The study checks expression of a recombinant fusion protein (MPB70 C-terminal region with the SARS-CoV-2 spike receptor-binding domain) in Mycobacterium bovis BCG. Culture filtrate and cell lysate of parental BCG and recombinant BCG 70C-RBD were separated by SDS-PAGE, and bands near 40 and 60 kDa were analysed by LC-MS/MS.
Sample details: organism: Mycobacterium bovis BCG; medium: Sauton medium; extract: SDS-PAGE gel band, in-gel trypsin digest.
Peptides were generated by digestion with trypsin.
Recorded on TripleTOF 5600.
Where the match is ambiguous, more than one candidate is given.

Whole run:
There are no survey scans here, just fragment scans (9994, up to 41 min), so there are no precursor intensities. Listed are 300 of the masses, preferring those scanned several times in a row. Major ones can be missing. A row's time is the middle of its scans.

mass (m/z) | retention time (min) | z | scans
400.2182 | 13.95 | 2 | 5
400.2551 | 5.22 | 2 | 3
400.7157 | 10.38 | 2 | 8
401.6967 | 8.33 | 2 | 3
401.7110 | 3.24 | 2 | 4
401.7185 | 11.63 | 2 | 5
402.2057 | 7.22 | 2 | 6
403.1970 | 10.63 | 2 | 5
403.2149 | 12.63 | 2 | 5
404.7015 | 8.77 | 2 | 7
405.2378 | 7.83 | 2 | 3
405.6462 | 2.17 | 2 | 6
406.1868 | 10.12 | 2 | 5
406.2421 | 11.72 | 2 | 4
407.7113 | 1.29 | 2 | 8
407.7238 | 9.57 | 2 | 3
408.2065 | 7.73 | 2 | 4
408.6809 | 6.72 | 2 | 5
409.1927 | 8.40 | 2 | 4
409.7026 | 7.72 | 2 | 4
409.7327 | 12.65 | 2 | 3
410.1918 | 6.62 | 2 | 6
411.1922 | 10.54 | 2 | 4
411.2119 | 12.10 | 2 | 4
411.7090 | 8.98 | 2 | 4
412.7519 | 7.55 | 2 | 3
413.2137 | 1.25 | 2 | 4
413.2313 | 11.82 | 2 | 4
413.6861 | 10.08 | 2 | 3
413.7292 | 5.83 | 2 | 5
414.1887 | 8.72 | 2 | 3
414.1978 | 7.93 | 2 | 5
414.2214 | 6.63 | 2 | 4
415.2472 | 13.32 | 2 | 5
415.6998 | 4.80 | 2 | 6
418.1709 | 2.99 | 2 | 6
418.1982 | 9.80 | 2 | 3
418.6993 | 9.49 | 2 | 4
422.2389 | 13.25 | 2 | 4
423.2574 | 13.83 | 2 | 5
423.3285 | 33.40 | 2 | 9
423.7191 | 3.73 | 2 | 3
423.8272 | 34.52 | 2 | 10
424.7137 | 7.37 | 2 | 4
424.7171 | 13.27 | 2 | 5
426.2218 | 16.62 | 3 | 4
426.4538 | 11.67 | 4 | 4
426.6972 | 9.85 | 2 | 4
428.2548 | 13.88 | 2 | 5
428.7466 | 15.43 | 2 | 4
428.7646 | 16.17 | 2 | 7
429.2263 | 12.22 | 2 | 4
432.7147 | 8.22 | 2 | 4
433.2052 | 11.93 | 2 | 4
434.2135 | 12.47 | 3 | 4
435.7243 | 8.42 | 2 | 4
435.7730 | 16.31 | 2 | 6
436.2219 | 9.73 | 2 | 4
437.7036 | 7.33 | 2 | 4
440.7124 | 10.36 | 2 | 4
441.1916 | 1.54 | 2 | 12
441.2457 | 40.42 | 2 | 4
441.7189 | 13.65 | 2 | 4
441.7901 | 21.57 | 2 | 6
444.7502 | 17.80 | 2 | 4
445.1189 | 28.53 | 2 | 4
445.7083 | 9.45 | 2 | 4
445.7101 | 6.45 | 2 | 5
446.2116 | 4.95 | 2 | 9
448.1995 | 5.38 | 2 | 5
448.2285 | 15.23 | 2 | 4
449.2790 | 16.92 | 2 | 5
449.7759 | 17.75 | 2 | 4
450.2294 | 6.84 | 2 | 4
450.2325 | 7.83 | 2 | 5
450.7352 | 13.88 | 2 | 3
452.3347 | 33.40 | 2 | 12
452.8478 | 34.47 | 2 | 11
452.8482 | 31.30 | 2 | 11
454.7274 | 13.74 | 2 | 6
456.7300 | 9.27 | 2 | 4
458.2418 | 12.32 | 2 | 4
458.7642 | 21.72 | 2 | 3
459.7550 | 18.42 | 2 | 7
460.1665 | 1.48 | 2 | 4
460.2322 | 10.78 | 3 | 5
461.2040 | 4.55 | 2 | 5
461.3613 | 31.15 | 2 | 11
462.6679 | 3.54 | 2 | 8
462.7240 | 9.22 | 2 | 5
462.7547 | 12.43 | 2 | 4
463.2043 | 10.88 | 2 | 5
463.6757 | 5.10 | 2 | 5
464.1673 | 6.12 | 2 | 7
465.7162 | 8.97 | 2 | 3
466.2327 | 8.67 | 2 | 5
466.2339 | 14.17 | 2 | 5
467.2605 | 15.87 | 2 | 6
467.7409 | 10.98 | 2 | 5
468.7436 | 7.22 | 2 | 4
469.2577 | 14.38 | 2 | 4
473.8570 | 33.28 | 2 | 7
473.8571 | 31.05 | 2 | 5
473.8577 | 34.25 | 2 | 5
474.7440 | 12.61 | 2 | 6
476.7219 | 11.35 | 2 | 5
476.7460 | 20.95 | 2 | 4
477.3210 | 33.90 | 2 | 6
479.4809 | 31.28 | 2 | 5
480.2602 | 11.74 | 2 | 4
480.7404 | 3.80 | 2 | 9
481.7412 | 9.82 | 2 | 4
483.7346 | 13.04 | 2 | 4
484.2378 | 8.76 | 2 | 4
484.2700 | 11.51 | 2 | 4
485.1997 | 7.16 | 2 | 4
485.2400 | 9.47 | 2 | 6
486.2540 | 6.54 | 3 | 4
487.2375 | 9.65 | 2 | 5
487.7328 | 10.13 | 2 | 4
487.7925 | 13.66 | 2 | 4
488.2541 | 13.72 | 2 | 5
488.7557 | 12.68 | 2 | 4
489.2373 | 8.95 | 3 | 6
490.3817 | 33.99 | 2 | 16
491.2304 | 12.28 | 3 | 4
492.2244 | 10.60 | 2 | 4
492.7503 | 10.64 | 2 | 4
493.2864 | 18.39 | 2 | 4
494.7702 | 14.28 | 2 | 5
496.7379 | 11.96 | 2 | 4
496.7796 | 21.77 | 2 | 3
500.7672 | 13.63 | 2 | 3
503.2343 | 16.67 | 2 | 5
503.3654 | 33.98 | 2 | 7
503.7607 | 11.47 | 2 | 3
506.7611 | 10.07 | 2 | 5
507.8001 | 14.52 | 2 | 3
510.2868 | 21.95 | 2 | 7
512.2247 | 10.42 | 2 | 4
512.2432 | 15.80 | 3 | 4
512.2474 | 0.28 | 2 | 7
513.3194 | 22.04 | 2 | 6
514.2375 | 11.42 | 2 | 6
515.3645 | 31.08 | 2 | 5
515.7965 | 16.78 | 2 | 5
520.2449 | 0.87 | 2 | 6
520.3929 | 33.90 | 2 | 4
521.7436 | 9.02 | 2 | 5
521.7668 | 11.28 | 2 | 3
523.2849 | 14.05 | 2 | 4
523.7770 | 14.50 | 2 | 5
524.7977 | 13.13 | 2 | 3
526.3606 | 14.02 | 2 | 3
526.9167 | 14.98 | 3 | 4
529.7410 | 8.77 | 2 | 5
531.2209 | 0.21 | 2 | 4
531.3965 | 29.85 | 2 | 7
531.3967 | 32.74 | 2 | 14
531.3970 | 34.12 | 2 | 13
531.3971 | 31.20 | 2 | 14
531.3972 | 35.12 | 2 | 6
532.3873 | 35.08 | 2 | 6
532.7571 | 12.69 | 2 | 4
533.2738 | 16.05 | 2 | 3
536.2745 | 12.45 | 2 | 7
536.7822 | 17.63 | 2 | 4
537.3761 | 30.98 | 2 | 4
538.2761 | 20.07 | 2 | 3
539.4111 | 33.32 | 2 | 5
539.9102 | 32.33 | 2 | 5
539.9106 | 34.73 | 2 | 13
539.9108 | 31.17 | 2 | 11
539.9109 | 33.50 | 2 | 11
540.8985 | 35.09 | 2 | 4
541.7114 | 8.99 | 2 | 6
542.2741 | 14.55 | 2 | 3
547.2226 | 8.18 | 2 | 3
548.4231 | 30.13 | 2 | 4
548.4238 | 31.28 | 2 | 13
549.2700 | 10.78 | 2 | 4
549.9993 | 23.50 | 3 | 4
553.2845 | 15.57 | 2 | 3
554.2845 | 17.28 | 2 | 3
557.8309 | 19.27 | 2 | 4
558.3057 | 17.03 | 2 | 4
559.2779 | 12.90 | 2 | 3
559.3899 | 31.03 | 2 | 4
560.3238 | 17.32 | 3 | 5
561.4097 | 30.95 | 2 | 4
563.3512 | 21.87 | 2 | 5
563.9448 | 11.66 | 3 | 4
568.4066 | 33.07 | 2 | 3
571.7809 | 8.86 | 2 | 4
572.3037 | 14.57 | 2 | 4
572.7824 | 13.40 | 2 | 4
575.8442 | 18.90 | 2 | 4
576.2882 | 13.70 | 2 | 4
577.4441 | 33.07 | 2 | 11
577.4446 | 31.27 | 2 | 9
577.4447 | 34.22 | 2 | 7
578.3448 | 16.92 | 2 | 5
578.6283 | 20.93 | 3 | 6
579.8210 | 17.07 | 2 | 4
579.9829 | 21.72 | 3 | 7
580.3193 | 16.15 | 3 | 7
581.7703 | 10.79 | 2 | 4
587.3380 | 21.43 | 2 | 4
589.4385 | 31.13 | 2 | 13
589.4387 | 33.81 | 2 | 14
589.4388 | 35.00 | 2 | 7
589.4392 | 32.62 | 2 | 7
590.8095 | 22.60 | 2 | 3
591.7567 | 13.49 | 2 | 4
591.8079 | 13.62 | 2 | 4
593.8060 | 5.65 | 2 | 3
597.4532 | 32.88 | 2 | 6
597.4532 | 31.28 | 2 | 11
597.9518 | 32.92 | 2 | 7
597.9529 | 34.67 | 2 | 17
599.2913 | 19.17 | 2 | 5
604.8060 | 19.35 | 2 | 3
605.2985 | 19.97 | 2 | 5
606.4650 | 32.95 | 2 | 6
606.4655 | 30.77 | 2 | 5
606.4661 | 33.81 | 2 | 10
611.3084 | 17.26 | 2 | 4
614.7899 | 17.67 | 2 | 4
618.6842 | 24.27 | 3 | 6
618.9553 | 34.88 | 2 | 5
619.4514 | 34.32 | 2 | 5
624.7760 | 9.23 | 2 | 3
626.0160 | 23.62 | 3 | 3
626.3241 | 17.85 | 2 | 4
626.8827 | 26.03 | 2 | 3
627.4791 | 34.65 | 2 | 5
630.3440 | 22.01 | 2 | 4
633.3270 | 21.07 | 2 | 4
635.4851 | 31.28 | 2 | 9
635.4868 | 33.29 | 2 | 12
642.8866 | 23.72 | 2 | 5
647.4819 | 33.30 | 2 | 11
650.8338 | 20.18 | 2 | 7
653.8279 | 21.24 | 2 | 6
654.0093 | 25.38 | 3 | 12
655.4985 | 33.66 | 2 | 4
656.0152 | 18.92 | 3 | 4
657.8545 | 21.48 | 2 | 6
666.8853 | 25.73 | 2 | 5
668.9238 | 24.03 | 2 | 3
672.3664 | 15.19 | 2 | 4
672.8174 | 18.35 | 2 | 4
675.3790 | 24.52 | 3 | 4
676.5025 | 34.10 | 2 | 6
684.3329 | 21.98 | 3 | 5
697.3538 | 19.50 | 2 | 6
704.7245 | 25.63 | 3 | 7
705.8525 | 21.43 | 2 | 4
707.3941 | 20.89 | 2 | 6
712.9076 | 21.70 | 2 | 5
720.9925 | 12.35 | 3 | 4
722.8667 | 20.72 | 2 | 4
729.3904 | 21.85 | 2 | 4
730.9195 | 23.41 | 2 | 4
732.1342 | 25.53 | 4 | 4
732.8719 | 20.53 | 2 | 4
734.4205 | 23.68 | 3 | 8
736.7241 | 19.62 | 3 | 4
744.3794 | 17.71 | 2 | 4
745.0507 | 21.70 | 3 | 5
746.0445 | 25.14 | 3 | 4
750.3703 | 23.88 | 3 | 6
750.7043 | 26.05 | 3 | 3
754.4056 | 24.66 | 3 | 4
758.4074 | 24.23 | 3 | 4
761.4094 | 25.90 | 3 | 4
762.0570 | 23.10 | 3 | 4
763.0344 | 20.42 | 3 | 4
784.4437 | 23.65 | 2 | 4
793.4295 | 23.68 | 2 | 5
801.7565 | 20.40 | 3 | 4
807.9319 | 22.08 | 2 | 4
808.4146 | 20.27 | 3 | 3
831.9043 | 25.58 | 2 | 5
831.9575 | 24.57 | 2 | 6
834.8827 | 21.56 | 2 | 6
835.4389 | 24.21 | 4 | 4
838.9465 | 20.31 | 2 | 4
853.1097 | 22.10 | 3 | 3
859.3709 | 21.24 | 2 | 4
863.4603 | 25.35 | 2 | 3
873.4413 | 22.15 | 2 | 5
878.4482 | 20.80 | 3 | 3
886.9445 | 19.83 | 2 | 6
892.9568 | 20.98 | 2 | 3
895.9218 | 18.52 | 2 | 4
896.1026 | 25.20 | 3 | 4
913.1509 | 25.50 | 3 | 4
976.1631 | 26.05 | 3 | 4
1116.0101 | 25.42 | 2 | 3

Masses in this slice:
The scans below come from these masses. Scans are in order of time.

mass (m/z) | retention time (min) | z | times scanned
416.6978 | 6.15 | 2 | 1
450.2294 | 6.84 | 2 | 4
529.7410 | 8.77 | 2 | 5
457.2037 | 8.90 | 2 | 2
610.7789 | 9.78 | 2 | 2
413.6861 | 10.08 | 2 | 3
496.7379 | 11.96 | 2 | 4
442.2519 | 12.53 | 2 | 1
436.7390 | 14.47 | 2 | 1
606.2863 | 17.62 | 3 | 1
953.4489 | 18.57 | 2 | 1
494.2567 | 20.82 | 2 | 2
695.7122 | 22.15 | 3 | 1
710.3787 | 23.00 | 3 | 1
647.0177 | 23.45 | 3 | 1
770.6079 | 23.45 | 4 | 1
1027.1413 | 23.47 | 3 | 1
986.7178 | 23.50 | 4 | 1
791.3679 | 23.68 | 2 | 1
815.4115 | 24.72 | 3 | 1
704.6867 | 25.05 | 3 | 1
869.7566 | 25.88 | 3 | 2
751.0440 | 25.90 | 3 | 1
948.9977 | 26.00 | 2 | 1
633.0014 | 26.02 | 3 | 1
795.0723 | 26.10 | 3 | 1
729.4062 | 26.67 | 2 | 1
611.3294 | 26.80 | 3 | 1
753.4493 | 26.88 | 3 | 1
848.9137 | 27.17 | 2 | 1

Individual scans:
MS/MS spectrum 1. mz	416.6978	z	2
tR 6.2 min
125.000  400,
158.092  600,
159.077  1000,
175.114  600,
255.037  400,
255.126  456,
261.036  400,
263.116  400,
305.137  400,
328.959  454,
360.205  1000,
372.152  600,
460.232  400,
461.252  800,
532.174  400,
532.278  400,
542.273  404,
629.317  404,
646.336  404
Interpreted peaks: [(158.092, "y1-17"), (159.077, "a2"), (175.114, "y1"), (360.205, "y3"), (372.152, "b4"), (461.252, "y4"), (532.278, "y5"), (629.317, "y6-17"), (646.336, "y6")]
Peptide: DANATANR [almost certain, 99%]

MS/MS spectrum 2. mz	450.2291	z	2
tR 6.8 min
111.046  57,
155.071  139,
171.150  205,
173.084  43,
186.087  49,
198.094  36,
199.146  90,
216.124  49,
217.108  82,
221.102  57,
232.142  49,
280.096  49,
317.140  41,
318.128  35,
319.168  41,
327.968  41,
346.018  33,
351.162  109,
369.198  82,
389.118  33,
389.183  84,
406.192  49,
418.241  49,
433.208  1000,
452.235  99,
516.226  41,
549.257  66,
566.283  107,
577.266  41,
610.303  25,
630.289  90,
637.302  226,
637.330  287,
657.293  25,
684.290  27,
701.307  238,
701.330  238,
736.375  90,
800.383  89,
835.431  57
Interpreted peaks: [(171.150, "a2"), (199.146, "b2"), (232.142, "y2"), (351.162, "y6^2"), (369.198, "y3"), (452.235, "y4-64"), (516.226, "y4"), (566.283, "y5-64"), (630.289, "y5"), (684.290, "y6-17"), (701.307, "y6"), (736.375, "y7-64"), (800.383, "y7")]
Peptide: VVANM(ox)HGR [almost certain, 99%]

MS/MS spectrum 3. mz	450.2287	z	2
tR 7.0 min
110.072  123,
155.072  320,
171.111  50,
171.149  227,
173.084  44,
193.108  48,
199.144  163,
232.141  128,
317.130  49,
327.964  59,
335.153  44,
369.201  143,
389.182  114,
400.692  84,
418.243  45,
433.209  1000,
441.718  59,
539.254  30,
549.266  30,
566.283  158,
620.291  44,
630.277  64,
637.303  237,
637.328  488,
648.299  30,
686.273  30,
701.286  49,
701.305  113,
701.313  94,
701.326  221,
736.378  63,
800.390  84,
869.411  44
The same precursor as scan 2 and at about the same time. The peaks in common include scan 2's b2, y2, y3, y5, y6 and y7.
Interpreted peaks: [(110.072, "imm H"), (171.149, "a2"), (199.144, "b2"), (232.141, "y2"), (369.201, "y3"), (400.692, "y7^2"), (441.718, "p-17^2"), (566.283, "y5-64"), (630.277, "y5"), (701.313, "y6"), (736.378, "y7-64"), (800.390, "y7")]
Peptide: VVANM(ox)HGR [almost certain, 99%]

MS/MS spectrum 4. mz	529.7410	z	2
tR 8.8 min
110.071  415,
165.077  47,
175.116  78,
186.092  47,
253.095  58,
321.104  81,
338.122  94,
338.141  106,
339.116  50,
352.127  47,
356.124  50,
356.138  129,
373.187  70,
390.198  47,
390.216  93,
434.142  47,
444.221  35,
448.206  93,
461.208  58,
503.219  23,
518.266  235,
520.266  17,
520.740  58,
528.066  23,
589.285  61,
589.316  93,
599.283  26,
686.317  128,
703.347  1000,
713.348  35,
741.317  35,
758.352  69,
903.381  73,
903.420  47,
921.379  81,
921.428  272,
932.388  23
Interpreted peaks: [(175.116, "y1"), (520.740, "p-18^2")]
Peptide: MPC(cam)EPAPTR [about even, 60%]

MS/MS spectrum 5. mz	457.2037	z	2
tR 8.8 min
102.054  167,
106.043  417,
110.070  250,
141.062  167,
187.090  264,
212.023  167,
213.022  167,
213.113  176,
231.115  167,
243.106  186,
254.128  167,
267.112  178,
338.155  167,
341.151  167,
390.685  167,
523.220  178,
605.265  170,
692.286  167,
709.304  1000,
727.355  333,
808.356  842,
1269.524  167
Interpreted peaks: [(102.054, "imm E"), (110.070, "imm H"), (267.112, "HE internal"), (523.220, "b5"), (692.286, "b7-17"), (709.304, "b7"), (727.355, "y7"), (808.356, "b8")]
Peptide: GEQAHEGVS [almost certain, 99%]

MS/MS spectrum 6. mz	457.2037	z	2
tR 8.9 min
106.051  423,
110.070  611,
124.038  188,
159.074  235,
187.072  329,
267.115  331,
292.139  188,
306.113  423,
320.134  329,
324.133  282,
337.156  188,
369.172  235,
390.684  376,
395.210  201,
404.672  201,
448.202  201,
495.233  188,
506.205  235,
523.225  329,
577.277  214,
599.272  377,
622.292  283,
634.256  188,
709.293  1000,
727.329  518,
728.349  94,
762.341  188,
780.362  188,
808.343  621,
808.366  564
Same precursor as scan 5 and at about the same time. Shared peaks include that scan's b5, b7 and b8.
Interpreted peaks: [(106.051, "y1"), (110.070, "imm H"), (159.074, "a2"), (187.072, "b2"), (324.133, "HEG internal"), (404.672, "b8^2"), (448.202, "p-18^2"), (495.233, "a5"), (506.205, "b5-17"), (523.225, "b5"), (599.272, "y6"), (634.256, "b6-18"), (709.293, "b7"), (727.329, "y7"), (780.362, "a8"), (808.366, "b8")]
Peptide: GEQAHEGVS [almost certain, 99%]

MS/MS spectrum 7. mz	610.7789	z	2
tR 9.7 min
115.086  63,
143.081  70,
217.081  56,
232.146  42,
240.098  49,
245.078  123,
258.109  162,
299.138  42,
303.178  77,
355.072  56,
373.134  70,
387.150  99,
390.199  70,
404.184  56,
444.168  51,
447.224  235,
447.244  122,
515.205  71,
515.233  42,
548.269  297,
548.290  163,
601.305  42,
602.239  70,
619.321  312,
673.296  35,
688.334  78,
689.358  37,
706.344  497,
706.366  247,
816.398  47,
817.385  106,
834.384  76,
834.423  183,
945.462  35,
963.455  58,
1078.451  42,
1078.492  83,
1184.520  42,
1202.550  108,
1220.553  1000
Interpreted peaks: [(115.086, "a2"), (143.081, "b2"), (217.081, "DE-28 internal"), (232.146, "y2"), (240.098, "b3-18"), (245.078, "DE internal"), (258.109, "b3"), (303.178, "y3"), (373.134, "DEQ internal"), (387.150, "b4"), (390.199, "y4"), (444.168, "ADEQ internal"), (447.224, "y5"), (515.205, "b5"), (548.269, "y6"), (601.305, "y7-18"), (602.239, "b6"), (619.321, "y7"), (673.296, "b7"), (688.334, "y8-18"), (706.344, "y8"), (816.398, "y9-18"), (817.385, "y9-17"), (834.423, "y9"), (945.462, "y10-18"), (963.455, "y10"), (1078.492, "y11"), (1220.553, "p")]
Peptide: AADEQSATGSAGR [almost certain, 99%]

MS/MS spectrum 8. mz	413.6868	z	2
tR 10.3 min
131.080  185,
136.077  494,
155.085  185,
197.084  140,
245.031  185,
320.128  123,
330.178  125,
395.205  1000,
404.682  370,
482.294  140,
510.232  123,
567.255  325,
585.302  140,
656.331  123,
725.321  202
Interpreted peaks: [(131.080, "a2"), (136.077, "imm Y"), (395.205, "y3"), (404.682, "p-18^2"), (510.232, "y4"), (567.255, "y5"), (725.321, "y7")]
Peptide: TGTGDYGR [almost certain, 99%]

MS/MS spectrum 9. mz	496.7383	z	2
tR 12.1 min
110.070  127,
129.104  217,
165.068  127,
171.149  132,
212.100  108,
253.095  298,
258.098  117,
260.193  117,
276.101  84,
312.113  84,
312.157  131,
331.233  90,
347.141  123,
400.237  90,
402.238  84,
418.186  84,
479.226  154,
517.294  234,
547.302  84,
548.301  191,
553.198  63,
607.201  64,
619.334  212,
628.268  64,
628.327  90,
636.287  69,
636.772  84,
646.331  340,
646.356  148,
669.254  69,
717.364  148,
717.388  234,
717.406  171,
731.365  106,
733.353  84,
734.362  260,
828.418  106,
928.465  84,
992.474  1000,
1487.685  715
Interpreted peaks: [(129.104, "y1-18"), (212.100, "b2-64"), (258.098, "b2-18"), (260.193, "y2"), (276.101, "b2"), (331.233, "y3"), (347.141, "b3"), (517.294, "y5"), (628.327, "y6-18"), (646.331, "y6"), (717.388, "y7"), (828.418, "y8-17"), (992.474, "p")]
Peptide: M(ox)QAEADALK [almost certain, 99%]

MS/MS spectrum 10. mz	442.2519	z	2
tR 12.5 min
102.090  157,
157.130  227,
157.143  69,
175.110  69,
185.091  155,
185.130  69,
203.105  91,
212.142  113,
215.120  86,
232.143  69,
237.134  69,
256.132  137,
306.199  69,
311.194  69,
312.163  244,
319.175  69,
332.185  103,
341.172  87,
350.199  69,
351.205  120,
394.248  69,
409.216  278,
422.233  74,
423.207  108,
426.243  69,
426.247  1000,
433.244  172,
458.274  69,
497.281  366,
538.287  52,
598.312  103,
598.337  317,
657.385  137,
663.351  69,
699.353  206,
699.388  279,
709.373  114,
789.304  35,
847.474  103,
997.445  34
Interpreted peaks: [(157.130, "a2"), (175.110, "TT-28 internal"), (185.091, "TT-18 internal"), (185.130, "b2"), (203.105, "TT internal"), (215.120, "y2-17"), (232.143, "y2"), (312.163, "y3-17"), (350.199, "y7^2"), (409.216, "y4-17"), (426.247, "y4"), (433.244, "p-18^2"), (458.274, "b5"), (497.281, "y5"), (598.337, "y6"), (699.388, "y7")]
Peptide: ALTTAPPRG [highly likely, 85%]

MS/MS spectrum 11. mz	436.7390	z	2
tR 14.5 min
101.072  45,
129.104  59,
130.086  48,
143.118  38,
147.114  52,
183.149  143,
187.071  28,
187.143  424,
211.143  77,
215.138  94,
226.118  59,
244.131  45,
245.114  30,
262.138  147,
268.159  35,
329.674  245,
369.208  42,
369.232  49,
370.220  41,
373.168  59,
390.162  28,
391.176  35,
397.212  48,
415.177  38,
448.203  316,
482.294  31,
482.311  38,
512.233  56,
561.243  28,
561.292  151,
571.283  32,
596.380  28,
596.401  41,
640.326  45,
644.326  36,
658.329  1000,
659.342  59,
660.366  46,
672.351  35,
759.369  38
Interpreted peaks: [(129.104, "y1-18"), (130.086, "y1-17"), (147.114, "y1"), (183.149, "LP-28 internal"), (187.071, "GE internal"), (187.143, "a2"), (211.143, "LP internal"), (215.138, "b2"), (244.131, "y2-18"), (245.114, "y2-17"), (262.138, "y2"), (268.159, "PIG internal"), (329.674, "y6^2"), (373.168, "y3-18"), (391.176, "y3"), (397.212, "PIGE internal"), (415.177, "IGED internal"), (448.203, "y4"), (482.294, "b5"), (512.233, "PIGED internal"), (561.292, "y5"), (640.326, "y6-18"), (658.329, "y6"), (659.342, "y6 isotope")]
Peptide: TLPIGEDK [almost certain, 99%]

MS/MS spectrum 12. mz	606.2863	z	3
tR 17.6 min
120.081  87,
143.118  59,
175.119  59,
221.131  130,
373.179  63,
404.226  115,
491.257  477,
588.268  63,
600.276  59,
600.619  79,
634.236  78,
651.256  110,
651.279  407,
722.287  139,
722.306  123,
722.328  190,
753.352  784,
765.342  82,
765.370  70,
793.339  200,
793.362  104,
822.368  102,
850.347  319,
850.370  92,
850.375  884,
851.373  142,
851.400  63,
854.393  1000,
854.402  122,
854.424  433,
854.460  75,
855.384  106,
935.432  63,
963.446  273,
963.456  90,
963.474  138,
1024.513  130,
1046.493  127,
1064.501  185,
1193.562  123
Interpreted peaks: [(120.081, "imm F"), (175.119, "y1"), (373.179, "b3"), (404.226, "y4"), (491.257, "y5"), (588.268, "y6-18"), (600.276, "p-18^3"), (600.619, "p-17^3"), (651.279, "b5"), (722.306, "b6"), (753.352, "y7"), (765.342, "a7"), (793.339, "b7"), (822.368, "y16-17^2"), (850.370, "b8"), (854.402, "y8"), (963.456, "b9"), (1024.513, "y10"), (1046.493, "b10-18"), (1064.501, "b10"), (1193.562, "b11-18")]
Peptide: RSEYDAAGITFDSGATR [almost certain, 99%]

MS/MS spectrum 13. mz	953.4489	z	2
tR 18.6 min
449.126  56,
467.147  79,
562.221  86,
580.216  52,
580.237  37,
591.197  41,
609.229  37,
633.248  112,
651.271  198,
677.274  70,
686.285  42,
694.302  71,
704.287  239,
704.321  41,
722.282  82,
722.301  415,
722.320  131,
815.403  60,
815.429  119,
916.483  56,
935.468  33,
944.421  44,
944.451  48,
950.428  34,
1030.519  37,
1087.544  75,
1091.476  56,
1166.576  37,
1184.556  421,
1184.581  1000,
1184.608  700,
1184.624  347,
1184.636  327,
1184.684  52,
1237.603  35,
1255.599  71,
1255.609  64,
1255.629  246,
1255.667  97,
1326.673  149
Interpreted peaks: [(467.147, "b4"), (562.221, "b5-18"), (580.237, "b5"), (633.248, "b6-18"), (651.271, "b6"), (694.302, "a7"), (704.287, "b7-18"), (722.301, "b7"), (815.429, "y7"), (916.483, "y8"), (944.451, "p-18^2"), (1030.519, "y9"), (1087.544, "y10"), (1091.476, "b11"), (1166.576, "y11-18"), (1184.581, "y11"), (1237.603, "y12-18"), (1255.629, "y12"), (1326.673, "y13")]
Peptide: SM(diox)SELAAPGNTPSLDEVR [less likely, 35%]

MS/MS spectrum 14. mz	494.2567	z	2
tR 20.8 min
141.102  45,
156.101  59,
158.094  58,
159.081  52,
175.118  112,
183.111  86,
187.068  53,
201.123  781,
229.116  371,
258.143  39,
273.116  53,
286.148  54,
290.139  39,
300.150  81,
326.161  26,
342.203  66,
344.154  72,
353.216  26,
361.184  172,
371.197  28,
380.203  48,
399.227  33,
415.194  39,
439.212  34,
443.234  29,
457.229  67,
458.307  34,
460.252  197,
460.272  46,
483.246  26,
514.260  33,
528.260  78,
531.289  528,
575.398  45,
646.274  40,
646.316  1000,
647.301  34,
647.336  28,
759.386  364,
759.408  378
Interpreted peaks: [(158.094, "y1-17"), (175.118, "y1"), (187.068, "DA internal"), (201.123, "a2"), (229.116, "b2"), (273.116, "y2-17"), (342.203, "b3"), (344.154, "y3-17"), (361.184, "y3"), (371.197, "y7-18^2"), (380.203, "y7^2"), (399.227, "LDAV internal"), (439.212, "b4-18"), (457.229, "b4"), (460.252, "y4"), (514.260, "y5-17"), (528.260, "b5"), (531.289, "y5"), (646.316, "y6"), (759.408, "y7")]
Peptide: DLLDAVADR [almost certain, 99%]

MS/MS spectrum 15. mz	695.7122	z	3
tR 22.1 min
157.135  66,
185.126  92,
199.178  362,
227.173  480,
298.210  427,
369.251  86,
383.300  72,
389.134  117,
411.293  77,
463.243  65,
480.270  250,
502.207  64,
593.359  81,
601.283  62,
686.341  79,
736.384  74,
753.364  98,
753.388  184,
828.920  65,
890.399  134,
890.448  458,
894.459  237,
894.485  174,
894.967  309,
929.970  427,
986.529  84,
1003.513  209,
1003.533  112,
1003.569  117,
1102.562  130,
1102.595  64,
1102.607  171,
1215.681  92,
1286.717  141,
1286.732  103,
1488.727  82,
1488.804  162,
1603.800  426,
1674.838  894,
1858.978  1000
Interpreted peaks: [(157.135, "LA-28 internal"), (185.126, "LA internal"), (199.178, "a2"), (227.173, "b2"), (298.210, "b3"), (369.251, "LALA internal"), (383.300, "a4"), (389.134, "ADSD internal"), (411.293, "b4"), (463.243, "y4-17"), (480.270, "y4"), (593.359, "y5"), (736.384, "y6-17"), (753.388, "y6"), (828.920, "y15-18^2"), (890.448, "y7"), (894.459, "y16^2"), (894.967, "y16^2 isotope"), (929.970, "y17^2"), (986.529, "y18^2"), (1003.533, "y8"), (1102.595, "y9"), (1215.681, "y10"), (1286.717, "y11"), (1488.804, "y13"), (1603.800, "y14"), (1674.838, "y15"), (1858.978, "y17")]
Peptide: LLALADSDAIVLHC(cam)LPAHR [almost certain, 99%]

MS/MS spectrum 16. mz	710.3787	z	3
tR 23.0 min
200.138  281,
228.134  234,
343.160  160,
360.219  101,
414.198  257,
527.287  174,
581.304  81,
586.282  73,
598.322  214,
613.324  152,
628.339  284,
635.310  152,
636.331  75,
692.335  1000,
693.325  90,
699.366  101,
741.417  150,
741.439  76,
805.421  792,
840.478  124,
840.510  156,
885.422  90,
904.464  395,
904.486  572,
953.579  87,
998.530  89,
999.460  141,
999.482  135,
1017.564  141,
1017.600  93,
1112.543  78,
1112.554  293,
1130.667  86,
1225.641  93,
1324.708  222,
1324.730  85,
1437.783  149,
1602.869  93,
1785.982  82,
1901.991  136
Interpreted peaks: [(200.138, "a2"), (228.134, "b2"), (343.160, "b3"), (360.219, "y4"), (414.198, "b4"), (527.287, "b5"), (581.304, "b6-17"), (598.322, "b6"), (628.339, "y7-64"), (635.310, "y6"), (692.335, "y7"), (699.366, "b7"), (741.417, "y8-64"), (805.421, "y8"), (904.486, "y9"), (953.579, "y10-64"), (999.482, "b10"), (1017.564, "y10"), (1112.554, "b11"), (1130.667, "y11"), (1225.641, "b12"), (1324.708, "b13"), (1437.783, "b14"), (1602.869, "y16"), (1901.991, "y19")]
Peptide: NIDALATDGQLIVIGM(ox)QGGVK [almost certain, 99%]

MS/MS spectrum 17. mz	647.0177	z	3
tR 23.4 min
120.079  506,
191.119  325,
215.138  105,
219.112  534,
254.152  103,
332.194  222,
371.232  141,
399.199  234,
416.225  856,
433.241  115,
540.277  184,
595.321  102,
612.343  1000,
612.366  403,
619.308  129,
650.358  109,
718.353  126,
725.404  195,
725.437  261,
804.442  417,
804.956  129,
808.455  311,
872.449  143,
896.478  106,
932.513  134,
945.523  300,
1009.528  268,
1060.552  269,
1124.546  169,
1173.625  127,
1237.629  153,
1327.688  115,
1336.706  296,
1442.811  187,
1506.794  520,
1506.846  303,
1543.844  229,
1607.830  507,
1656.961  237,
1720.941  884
Interpreted peaks: [(120.079, "imm F"), (191.119, "a2"), (215.138, "LT internal"), (219.112, "b2"), (254.152, "VPG internal"), (332.194, "b3"), (371.232, "TGLV internal"), (399.199, "y4-17"), (416.225, "y4"), (433.241, "b4"), (595.321, "y6-17"), (612.343, "y6"), (619.308, "y11^2"), (725.404, "y13^2"), (725.437, "y7"), (804.442, "y15^2"), (804.956, "y15^2 isotope"), (808.455, "y8-64"), (872.449, "y8"), (896.478, "y17^2"), (945.523, "y9-64"), (1009.528, "y9"), (1060.552, "y10-64"), (1124.546, "y10"), (1173.625, "y11-64"), (1237.629, "y11"), (1327.688, "b12"), (1336.706, "y12"), (1442.811, "y14-64"), (1506.794, "y14"), (1543.844, "y15-64"), (1607.830, "y15"), (1720.941, "y16")]
Peptide: FALTGLVLDHM(ox)LPVPGSR [almost certain, 99%]

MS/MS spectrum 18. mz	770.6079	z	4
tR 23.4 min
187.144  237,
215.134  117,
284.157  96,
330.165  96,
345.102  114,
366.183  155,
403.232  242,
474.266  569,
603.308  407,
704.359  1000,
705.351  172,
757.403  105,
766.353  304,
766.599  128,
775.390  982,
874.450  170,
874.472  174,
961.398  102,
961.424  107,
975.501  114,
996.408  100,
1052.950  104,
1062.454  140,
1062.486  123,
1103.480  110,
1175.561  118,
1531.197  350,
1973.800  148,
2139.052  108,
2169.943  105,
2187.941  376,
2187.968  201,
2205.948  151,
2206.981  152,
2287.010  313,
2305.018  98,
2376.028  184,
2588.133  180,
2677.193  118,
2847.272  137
Interpreted peaks: [(187.144, "a2"), (215.134, "b2"), (330.165, "b3"), (345.102, "DND internal"), (403.232, "y3"), (474.266, "y4"), (603.308, "y5"), (704.359, "y6"), (705.351, "y6 isotope"), (766.353, "p-17^4"), (766.599, "p-17^4 isotope"), (775.390, "y7"), (874.472, "y8"), (975.501, "y9"), (996.408, "b18^2"), (1052.950, "b19^2"), (1103.480, "b20^2"), (1973.800, "b18-18"), (2187.941, "b20-18"), (2205.948, "b20"), (2206.981, "b20 isotope"), (2287.010, "b21-18"), (2305.018, "b21"), (2376.028, "b22"), (2588.133, "b24-18"), (2677.193, "b25"), (2847.272, "y26-18")]
Peptide: TIDNDIDC(cam)TDVTFGHDTALTVATEAIDR [highly likely, 90%]

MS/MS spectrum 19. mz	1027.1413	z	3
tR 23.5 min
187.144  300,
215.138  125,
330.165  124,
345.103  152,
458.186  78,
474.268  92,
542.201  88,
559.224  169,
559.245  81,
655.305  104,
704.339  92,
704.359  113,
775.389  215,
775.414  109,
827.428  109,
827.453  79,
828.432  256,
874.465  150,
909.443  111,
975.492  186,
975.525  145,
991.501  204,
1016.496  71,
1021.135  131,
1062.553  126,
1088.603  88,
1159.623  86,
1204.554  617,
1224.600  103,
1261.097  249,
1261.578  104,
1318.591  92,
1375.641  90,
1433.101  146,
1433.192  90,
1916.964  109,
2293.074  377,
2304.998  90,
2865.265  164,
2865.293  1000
The same neutral mass as scan 18, at another charge and at about the same time. Shared peaks include scan 18's b2, b3, b21, y4, y6, y7 and y8.
Interpreted peaks: [(187.144, "a2"), (215.138, "b2"), (330.165, "b3"), (345.103, "DND internal"), (458.186, "IDND internal"), (474.268, "y4"), (542.201, "b5-17"), (559.245, "b5"), (655.305, "b6-17"), (704.359, "y6"), (775.389, "y7"), (874.465, "y8"), (909.443, "y17^2"), (975.525, "y9"), (1016.496, "y19^2"), (1021.135, "p-18^3"), (1088.603, "y10"), (1159.623, "y11"), (1204.554, "y22^2"), (1261.097, "y23^2"), (1261.578, "y23^2 isotope"), (1318.591, "y24^2"), (1375.641, "y25^2"), (1433.101, "y26^2"), (1916.964, "y18"), (2293.074, "y21"), (2304.998, "b21"), (2865.293, "y26")]
Peptide: TIDNDIDC(cam)TDVTFGHDTALTVATEAIDR [almost certain, 99%]

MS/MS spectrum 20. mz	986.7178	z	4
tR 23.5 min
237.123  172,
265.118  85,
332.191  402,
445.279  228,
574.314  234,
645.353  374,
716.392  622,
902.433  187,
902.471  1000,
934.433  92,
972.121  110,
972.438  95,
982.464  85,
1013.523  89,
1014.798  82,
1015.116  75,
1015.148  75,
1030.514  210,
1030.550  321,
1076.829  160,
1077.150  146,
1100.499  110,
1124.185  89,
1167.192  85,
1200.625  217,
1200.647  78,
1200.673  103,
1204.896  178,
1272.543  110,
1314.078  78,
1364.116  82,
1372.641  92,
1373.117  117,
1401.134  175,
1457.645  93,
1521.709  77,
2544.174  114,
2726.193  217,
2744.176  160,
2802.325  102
Interpreted peaks: [(237.123, "a2"), (265.118, "b2"), (332.191, "y3"), (445.279, "y4"), (574.314, "y5"), (645.353, "y6"), (716.392, "y7"), (902.471, "y8"), (934.433, "b26^3"), (972.121, "b27^3"), (982.464, "p-17^4"), (1013.523, "y9-17"), (1014.798, "b28^3"), (1015.116, "b28^3 isotope"), (1015.148, "b28^3 isotope"), (1030.514, "y9"), (1076.829, "b29^3"), (1077.150, "b29^3 isotope"), (1100.499, "b30^3"), (1124.185, "b31^3"), (1167.192, "b32^3"), (1200.647, "y11"), (1204.896, "b33^3"), (1272.543, "b23^2"), (1314.078, "b24-18^2"), (1364.116, "b25-17^2"), (1372.641, "b25^2"), (1401.134, "b26^2"), (1457.645, "b27^2"), (1521.709, "b28^2"), (2544.174, "b23"), (2726.193, "b25-18"), (2744.176, "b25")]
Peptide: TYTAEQM(ox)HQM(ox)GAVNAVAEHAELETVGLQWAAEINAK [highly likely, 90%]

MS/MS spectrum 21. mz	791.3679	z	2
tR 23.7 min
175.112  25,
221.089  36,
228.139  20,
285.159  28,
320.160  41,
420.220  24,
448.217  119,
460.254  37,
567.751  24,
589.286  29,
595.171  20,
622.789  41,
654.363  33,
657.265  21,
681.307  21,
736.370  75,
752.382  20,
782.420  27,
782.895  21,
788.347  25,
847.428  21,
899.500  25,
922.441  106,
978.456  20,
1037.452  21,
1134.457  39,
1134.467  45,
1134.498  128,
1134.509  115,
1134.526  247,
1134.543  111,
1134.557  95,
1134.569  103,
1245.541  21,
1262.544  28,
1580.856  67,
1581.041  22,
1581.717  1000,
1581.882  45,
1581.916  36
Interpreted peaks: [(175.112, "y1"), (221.089, "b2"), (320.160, "b3"), (420.220, "a4"), (448.217, "b4"), (460.254, "y4"), (567.751, "y9^2"), (589.286, "y5"), (622.789, "y10-18^2"), (681.307, "y11^2"), (736.370, "y6"), (788.347, "PDWFEL internal"), (922.441, "y7"), (1037.452, "y8"), (1134.526, "y9"), (1245.541, "y10-17"), (1262.544, "y10"), (1581.717, "p")]
Peptide: YGVQPDWFELGDR [almost certain, 99%]

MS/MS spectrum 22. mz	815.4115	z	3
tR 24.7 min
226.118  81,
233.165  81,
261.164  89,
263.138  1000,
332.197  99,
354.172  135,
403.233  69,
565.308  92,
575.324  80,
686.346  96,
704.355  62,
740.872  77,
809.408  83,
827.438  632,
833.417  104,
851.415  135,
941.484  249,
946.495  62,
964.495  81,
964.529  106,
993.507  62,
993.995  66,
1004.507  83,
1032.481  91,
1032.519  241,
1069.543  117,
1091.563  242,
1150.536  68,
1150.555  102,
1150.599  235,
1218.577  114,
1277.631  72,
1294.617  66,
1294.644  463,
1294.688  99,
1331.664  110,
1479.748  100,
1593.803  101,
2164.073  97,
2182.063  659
Interpreted peaks: [(226.118, "PQ internal"), (233.165, "a2"), (261.164, "b2"), (263.138, "y2"), (332.197, "b3"), (354.172, "PQQ internal"), (403.233, "b4"), (565.308, "PDRPV internal"), (575.324, "b6"), (686.346, "b7-18"), (704.355, "b7"), (740.872, "y13^2"), (809.408, "p-18^3"), (827.438, "y7"), (833.417, "b8-18"), (851.415, "b8"), (941.484, "y8"), (946.495, "b9-18"), (964.529, "b9"), (993.507, "b18^2"), (993.995, "b18^2 isotope"), (1069.543, "y9"), (1091.563, "b20^2"), (1150.599, "b11"), (1277.631, "y11-17"), (1294.644, "y11"), (1593.803, "y14"), (2164.073, "b20-18"), (2182.063, "b20")]
Peptide: LFAATAEFLGEPQQNPDRPVPF [almost certain, 99%]

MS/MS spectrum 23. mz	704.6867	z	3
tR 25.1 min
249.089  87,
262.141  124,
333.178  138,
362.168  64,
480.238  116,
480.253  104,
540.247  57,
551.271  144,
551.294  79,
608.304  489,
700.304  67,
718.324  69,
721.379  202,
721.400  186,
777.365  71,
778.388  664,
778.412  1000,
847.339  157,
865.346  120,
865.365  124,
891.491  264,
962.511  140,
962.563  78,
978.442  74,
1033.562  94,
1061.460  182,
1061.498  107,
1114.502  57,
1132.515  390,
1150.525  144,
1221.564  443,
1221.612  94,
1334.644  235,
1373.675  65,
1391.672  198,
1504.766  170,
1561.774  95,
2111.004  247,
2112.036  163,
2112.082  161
Interpreted peaks: [(249.089, "b2"), (262.141, "y2"), (333.178, "y3"), (362.168, "b3"), (480.238, "y4"), (551.271, "y5"), (608.304, "y6"), (718.324, "b7-18"), (721.379, "y7"), (778.412, "y8"), (847.339, "b8-18"), (865.365, "b8"), (891.491, "y9"), (962.511, "y10"), (978.442, "b9"), (1033.562, "y11"), (1061.498, "b10-18"), (1132.515, "b11-18"), (1150.525, "b11"), (1221.564, "b12"), (1334.644, "b13"), (1373.675, "b14-18"), (1391.672, "b14"), (1504.766, "b15"), (1561.774, "b16"), (2112.036, "p")]
Peptide: M(ox)TLTDGTELTAALGIGAFADK [almost certain, 99%]

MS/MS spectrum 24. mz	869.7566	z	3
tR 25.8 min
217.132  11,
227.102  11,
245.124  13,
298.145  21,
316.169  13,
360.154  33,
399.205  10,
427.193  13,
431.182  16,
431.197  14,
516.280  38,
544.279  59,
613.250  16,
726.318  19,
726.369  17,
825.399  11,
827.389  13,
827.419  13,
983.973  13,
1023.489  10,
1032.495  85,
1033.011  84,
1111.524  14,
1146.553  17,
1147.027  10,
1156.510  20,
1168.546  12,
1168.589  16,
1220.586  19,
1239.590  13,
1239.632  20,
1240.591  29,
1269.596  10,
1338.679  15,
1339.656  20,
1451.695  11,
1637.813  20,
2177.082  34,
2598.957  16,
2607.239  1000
Interpreted peaks: [(298.145, "b3-18"), (316.169, "b3"), (360.154, "PFD internal"), (431.197, "b4"), (516.280, "a5"), (544.279, "b5"), (613.250, "PEAEGE internal"), (726.369, "y6"), (827.419, "y7"), (983.973, "y18^2"), (1023.489, "y19-18^2"), (1032.495, "y19^2"), (1033.011, "y19^2 isotope"), (1111.524, "y9"), (1146.553, "y21^2"), (1156.510, "b11"), (1168.546, "y10"), (1239.590, "y11"), (1269.596, "b12"), (1338.679, "y12"), (1451.695, "y13"), (1637.813, "y15"), (2177.082, "y20"), (2607.239, "p")]
Peptide: APFDLPEAEGELVAGFHTEYSSLK [almost certain, 99%]

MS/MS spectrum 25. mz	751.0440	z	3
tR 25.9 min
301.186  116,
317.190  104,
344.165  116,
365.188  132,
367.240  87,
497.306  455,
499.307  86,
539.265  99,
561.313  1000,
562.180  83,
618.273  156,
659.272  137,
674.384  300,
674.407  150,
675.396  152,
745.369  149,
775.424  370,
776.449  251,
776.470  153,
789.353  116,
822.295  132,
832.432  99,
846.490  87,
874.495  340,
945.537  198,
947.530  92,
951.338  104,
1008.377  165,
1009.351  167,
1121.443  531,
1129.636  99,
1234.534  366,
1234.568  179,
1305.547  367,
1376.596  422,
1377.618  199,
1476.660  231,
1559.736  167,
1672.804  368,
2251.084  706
Interpreted peaks: -
Peptide: no reliable match

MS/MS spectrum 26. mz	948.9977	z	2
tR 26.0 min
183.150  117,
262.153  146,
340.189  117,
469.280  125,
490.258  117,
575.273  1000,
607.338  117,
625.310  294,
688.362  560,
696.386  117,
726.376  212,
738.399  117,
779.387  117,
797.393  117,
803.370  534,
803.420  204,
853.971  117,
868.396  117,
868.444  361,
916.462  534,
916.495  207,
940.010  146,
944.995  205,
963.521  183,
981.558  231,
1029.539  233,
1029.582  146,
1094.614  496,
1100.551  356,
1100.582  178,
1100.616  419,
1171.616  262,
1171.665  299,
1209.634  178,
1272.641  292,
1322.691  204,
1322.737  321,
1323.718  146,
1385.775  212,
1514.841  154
Interpreted peaks: [(262.153, "y2"), (340.189, "PIE internal"), (575.273, "y5"), (625.310, "b6"), (688.362, "y6"), (726.376, "b7"), (779.387, "b8-18"), (797.393, "b8"), (803.370, "y7"), (853.971, "y16-18^2"), (868.444, "b9"), (916.462, "y8"), (940.010, "p-18^2"), (963.521, "b10-18"), (981.558, "b10"), (1029.539, "y9"), (1094.614, "b11"), (1100.582, "y10"), (1171.616, "y11"), (1209.634, "b12"), (1272.641, "y12"), (1322.737, "b13"), (1385.775, "y13"), (1514.841, "y14")]
Peptide: GDPIELTAALIDIPSESR [almost certain, 99%]

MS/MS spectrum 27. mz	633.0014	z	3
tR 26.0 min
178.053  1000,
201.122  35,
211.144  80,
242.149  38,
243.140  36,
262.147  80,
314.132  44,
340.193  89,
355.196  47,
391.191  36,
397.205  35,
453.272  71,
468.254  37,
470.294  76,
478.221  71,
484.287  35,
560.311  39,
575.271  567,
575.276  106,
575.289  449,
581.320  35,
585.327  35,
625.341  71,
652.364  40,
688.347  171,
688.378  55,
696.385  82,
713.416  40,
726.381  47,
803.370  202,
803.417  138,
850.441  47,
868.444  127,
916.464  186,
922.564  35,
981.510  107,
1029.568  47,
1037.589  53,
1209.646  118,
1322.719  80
The same neutral mass as scan 26, at another charge and at about the same time. Recurring here: scan 26's b9, b12, b13, y2, y5, y6, y7 and y8.
Interpreted peaks: [(262.147, "y2"), (314.132, "PSE internal"), (391.191, "y3"), (453.272, "PIEL internal"), (478.221, "y4"), (575.276, "y5"), (625.341, "b6"), (688.347, "y6"), (726.381, "b7"), (803.370, "y7"), (850.441, "b9-18"), (868.444, "b9"), (916.464, "y8"), (981.510, "b10"), (1029.568, "y9"), (1209.646, "b12"), (1322.719, "b13")]
Peptide: GDPIELTAALIDIPSESR [almost certain, 99%]

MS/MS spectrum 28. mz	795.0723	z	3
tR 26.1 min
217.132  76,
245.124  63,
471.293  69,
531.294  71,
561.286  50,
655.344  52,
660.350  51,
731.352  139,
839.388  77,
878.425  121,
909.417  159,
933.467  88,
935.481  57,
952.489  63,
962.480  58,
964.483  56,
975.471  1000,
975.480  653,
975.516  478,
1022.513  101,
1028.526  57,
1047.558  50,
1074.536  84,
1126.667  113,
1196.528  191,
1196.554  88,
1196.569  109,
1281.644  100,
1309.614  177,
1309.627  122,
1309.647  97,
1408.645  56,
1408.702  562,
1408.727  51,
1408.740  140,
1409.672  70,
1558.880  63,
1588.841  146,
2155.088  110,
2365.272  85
Interpreted peaks: [(531.294, "y4"), (655.344, "b12^2"), (660.350, "y5"), (731.352, "y6"), (839.388, "b8"), (878.425, "y7"), (952.489, "b9"), (975.480, "y8"), (1074.536, "y9"), (1196.554, "b11"), (1281.644, "a12"), (1309.647, "b12"), (1408.702, "b13")]
Peptide: FSLAHPDALEDLVPFAELENR [highly likely, 90%]

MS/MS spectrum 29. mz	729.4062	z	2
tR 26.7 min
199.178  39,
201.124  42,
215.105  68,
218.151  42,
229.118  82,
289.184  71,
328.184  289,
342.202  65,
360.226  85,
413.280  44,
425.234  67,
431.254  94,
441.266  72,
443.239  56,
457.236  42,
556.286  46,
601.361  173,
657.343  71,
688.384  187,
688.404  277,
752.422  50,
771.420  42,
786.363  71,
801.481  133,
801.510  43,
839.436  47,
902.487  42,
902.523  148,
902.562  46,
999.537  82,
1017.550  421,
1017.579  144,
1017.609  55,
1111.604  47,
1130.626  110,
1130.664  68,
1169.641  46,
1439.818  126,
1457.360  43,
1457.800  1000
Interpreted peaks: [(201.124, "y2-17"), (215.105, "b2"), (218.151, "y2"), (229.118, "DL internal"), (289.184, "y3"), (328.184, "b3"), (342.202, "DLL internal"), (360.226, "y4"), (431.254, "y5"), (441.266, "b4"), (443.239, "y10-17^2"), (556.286, "b5"), (601.361, "y7"), (657.343, "b6"), (688.404, "y8"), (752.422, "b7-18"), (801.481, "y9"), (839.436, "b8-18"), (902.523, "y10"), (999.537, "y11-18"), (1017.550, "y11"), (1130.626, "y12"), (1169.641, "b12"), (1457.800, "p")]
Peptide: VDLLDTLSGLAAAAK [highly likely, 90%]

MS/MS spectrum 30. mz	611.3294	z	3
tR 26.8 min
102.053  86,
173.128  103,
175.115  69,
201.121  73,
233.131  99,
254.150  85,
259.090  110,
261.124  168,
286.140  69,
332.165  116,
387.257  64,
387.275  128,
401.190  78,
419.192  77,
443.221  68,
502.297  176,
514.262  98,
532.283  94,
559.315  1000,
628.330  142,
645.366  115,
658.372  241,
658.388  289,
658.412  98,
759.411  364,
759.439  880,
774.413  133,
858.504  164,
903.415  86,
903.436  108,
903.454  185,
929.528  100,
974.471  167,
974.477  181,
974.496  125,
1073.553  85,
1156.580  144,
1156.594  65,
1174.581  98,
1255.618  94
Interpreted peaks: [(102.053, "imm E"), (173.128, "SL-28 internal"), (175.115, "y1"), (201.121, "SL internal"), (233.131, "a2"), (259.090, "EE internal"), (261.124, "b2"), (286.140, "GDL internal"), (332.165, "b3"), (387.275, "y3"), (401.190, "b4-18"), (419.192, "b4"), (502.297, "y4"), (514.262, "b5-18"), (532.283, "b5"), (559.315, "y5"), (645.366, "b6"), (658.388, "y6"), (759.439, "y7"), (774.413, "b7"), (858.504, "y8"), (903.454, "b8"), (929.528, "y9"), (974.477, "b9"), (1073.553, "b10"), (1156.594, "b11-18"), (1174.581, "b11"), (1255.618, "b12-18")]
Peptide: M(ox)LASLIEEAVTVGDLVR [almost certain, 99%]

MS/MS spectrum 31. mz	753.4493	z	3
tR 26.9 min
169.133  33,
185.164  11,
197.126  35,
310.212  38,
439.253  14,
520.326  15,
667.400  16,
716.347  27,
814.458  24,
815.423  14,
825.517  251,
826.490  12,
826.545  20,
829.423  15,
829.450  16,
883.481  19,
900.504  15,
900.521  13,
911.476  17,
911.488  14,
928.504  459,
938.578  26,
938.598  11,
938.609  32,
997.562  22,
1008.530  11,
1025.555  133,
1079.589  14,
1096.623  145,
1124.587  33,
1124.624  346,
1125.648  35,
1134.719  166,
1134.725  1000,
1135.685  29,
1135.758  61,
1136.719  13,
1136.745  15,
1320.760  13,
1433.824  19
Interpreted peaks: [(169.133, "PV-28 internal"), (185.164, "a2"), (197.126, "PV internal"), (310.212, "PVL internal"), (439.253, "PLVE internal"), (520.326, "b5"), (667.400, "b6"), (814.458, "b7"), (825.517, "y7"), (900.504, "a8"), (911.476, "b8-17"), (928.504, "b8"), (938.598, "y8"), (997.562, "a9"), (1008.530, "b9-17"), (1025.555, "b9"), (1096.623, "a10"), (1124.624, "b10"), (1134.725, "y10"), (1320.760, "b12"), (1433.824, "b13")]
Peptide: VLGLHFFNPVPVLPLVELVR [highly likely, 90%]

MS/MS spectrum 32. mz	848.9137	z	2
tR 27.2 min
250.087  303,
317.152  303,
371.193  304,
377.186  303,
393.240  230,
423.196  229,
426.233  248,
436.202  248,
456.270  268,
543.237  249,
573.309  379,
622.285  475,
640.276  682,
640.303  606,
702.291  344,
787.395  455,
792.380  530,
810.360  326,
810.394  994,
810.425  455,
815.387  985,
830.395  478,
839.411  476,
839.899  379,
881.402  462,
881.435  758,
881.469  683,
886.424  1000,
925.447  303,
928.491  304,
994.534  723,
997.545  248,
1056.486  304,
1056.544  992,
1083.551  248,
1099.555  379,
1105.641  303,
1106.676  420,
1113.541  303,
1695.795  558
Interpreted peaks: [(317.152, "y4-18"), (377.186, "GFTA internal"), (436.202, "y5"), (622.285, "y7-18"), (640.303, "y7"), (702.291, "b6"), (787.395, "a7"), (792.380, "y9-18"), (810.394, "y9"), (815.387, "b7"), (839.411, "p-18^2"), (839.899, "p-17^2"), (881.435, "y10"), (886.424, "b8"), (925.447, "b9-18"), (994.534, "y11"), (1056.544, "b10"), (1113.541, "b11"), (1695.795, "p")]
Peptide: GWETDLLAGLGFTASGT with an M+1 precursor [highly likely, 90%]

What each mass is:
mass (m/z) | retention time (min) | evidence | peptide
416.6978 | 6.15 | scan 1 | DANATANR
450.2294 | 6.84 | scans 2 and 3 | VVANM(ox)HGR
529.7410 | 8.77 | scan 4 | MPC(cam)EPAPTR (uncertain)
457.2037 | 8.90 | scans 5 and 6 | GEQAHEGVS
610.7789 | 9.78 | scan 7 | AADEQSATGSAGR
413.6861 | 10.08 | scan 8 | TGTGDYGR
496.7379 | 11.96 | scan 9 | M(ox)QAEADALK
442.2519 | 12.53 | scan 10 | ALTTAPPRG
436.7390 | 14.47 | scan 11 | TLPIGEDK
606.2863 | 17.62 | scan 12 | RSEYDAAGITFDSGATR
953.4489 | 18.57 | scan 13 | SM(diox)SELAAPGNTPSLDEVR (only a guess)
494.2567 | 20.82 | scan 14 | DLLDAVADR
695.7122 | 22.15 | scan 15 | LLALADSDAIVLHC(cam)LPAHR
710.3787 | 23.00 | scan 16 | NIDALATDGQLIVIGM(ox)QGGVK
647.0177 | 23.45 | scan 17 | FALTGLVLDHM(ox)LPVPGSR
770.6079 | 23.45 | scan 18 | TIDNDIDC(cam)TDVTFGHDTALTVATEAIDR
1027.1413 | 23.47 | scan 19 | TIDNDIDC(cam)TDVTFGHDTALTVATEAIDR
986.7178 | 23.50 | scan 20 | TYTAEQM(ox)HQM(ox)GAVNAVAEHAELETVGLQWAAEINAK
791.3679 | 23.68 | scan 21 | YGVQPDWFELGDR
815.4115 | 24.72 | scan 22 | LFAATAEFLGEPQQNPDRPVPF
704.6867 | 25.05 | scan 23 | M(ox)TLTDGTELTAALGIGAFADK
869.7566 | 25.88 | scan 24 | APFDLPEAEGELVAGFHTEYSSLK
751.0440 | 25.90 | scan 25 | unassigned
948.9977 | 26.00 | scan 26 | GDPIELTAALIDIPSESR
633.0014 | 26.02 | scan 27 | GDPIELTAALIDIPSESR
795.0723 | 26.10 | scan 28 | FSLAHPDALEDLVPFAELENR
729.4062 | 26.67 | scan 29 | VDLLDTLSGLAAAAK
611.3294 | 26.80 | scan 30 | M(ox)LASLIEEAVTVGDLVR
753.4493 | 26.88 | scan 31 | VLGLHFFNPVPVLPLVELVR
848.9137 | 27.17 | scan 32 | GWETDLLAGLGFTASGT with an M+1 precursor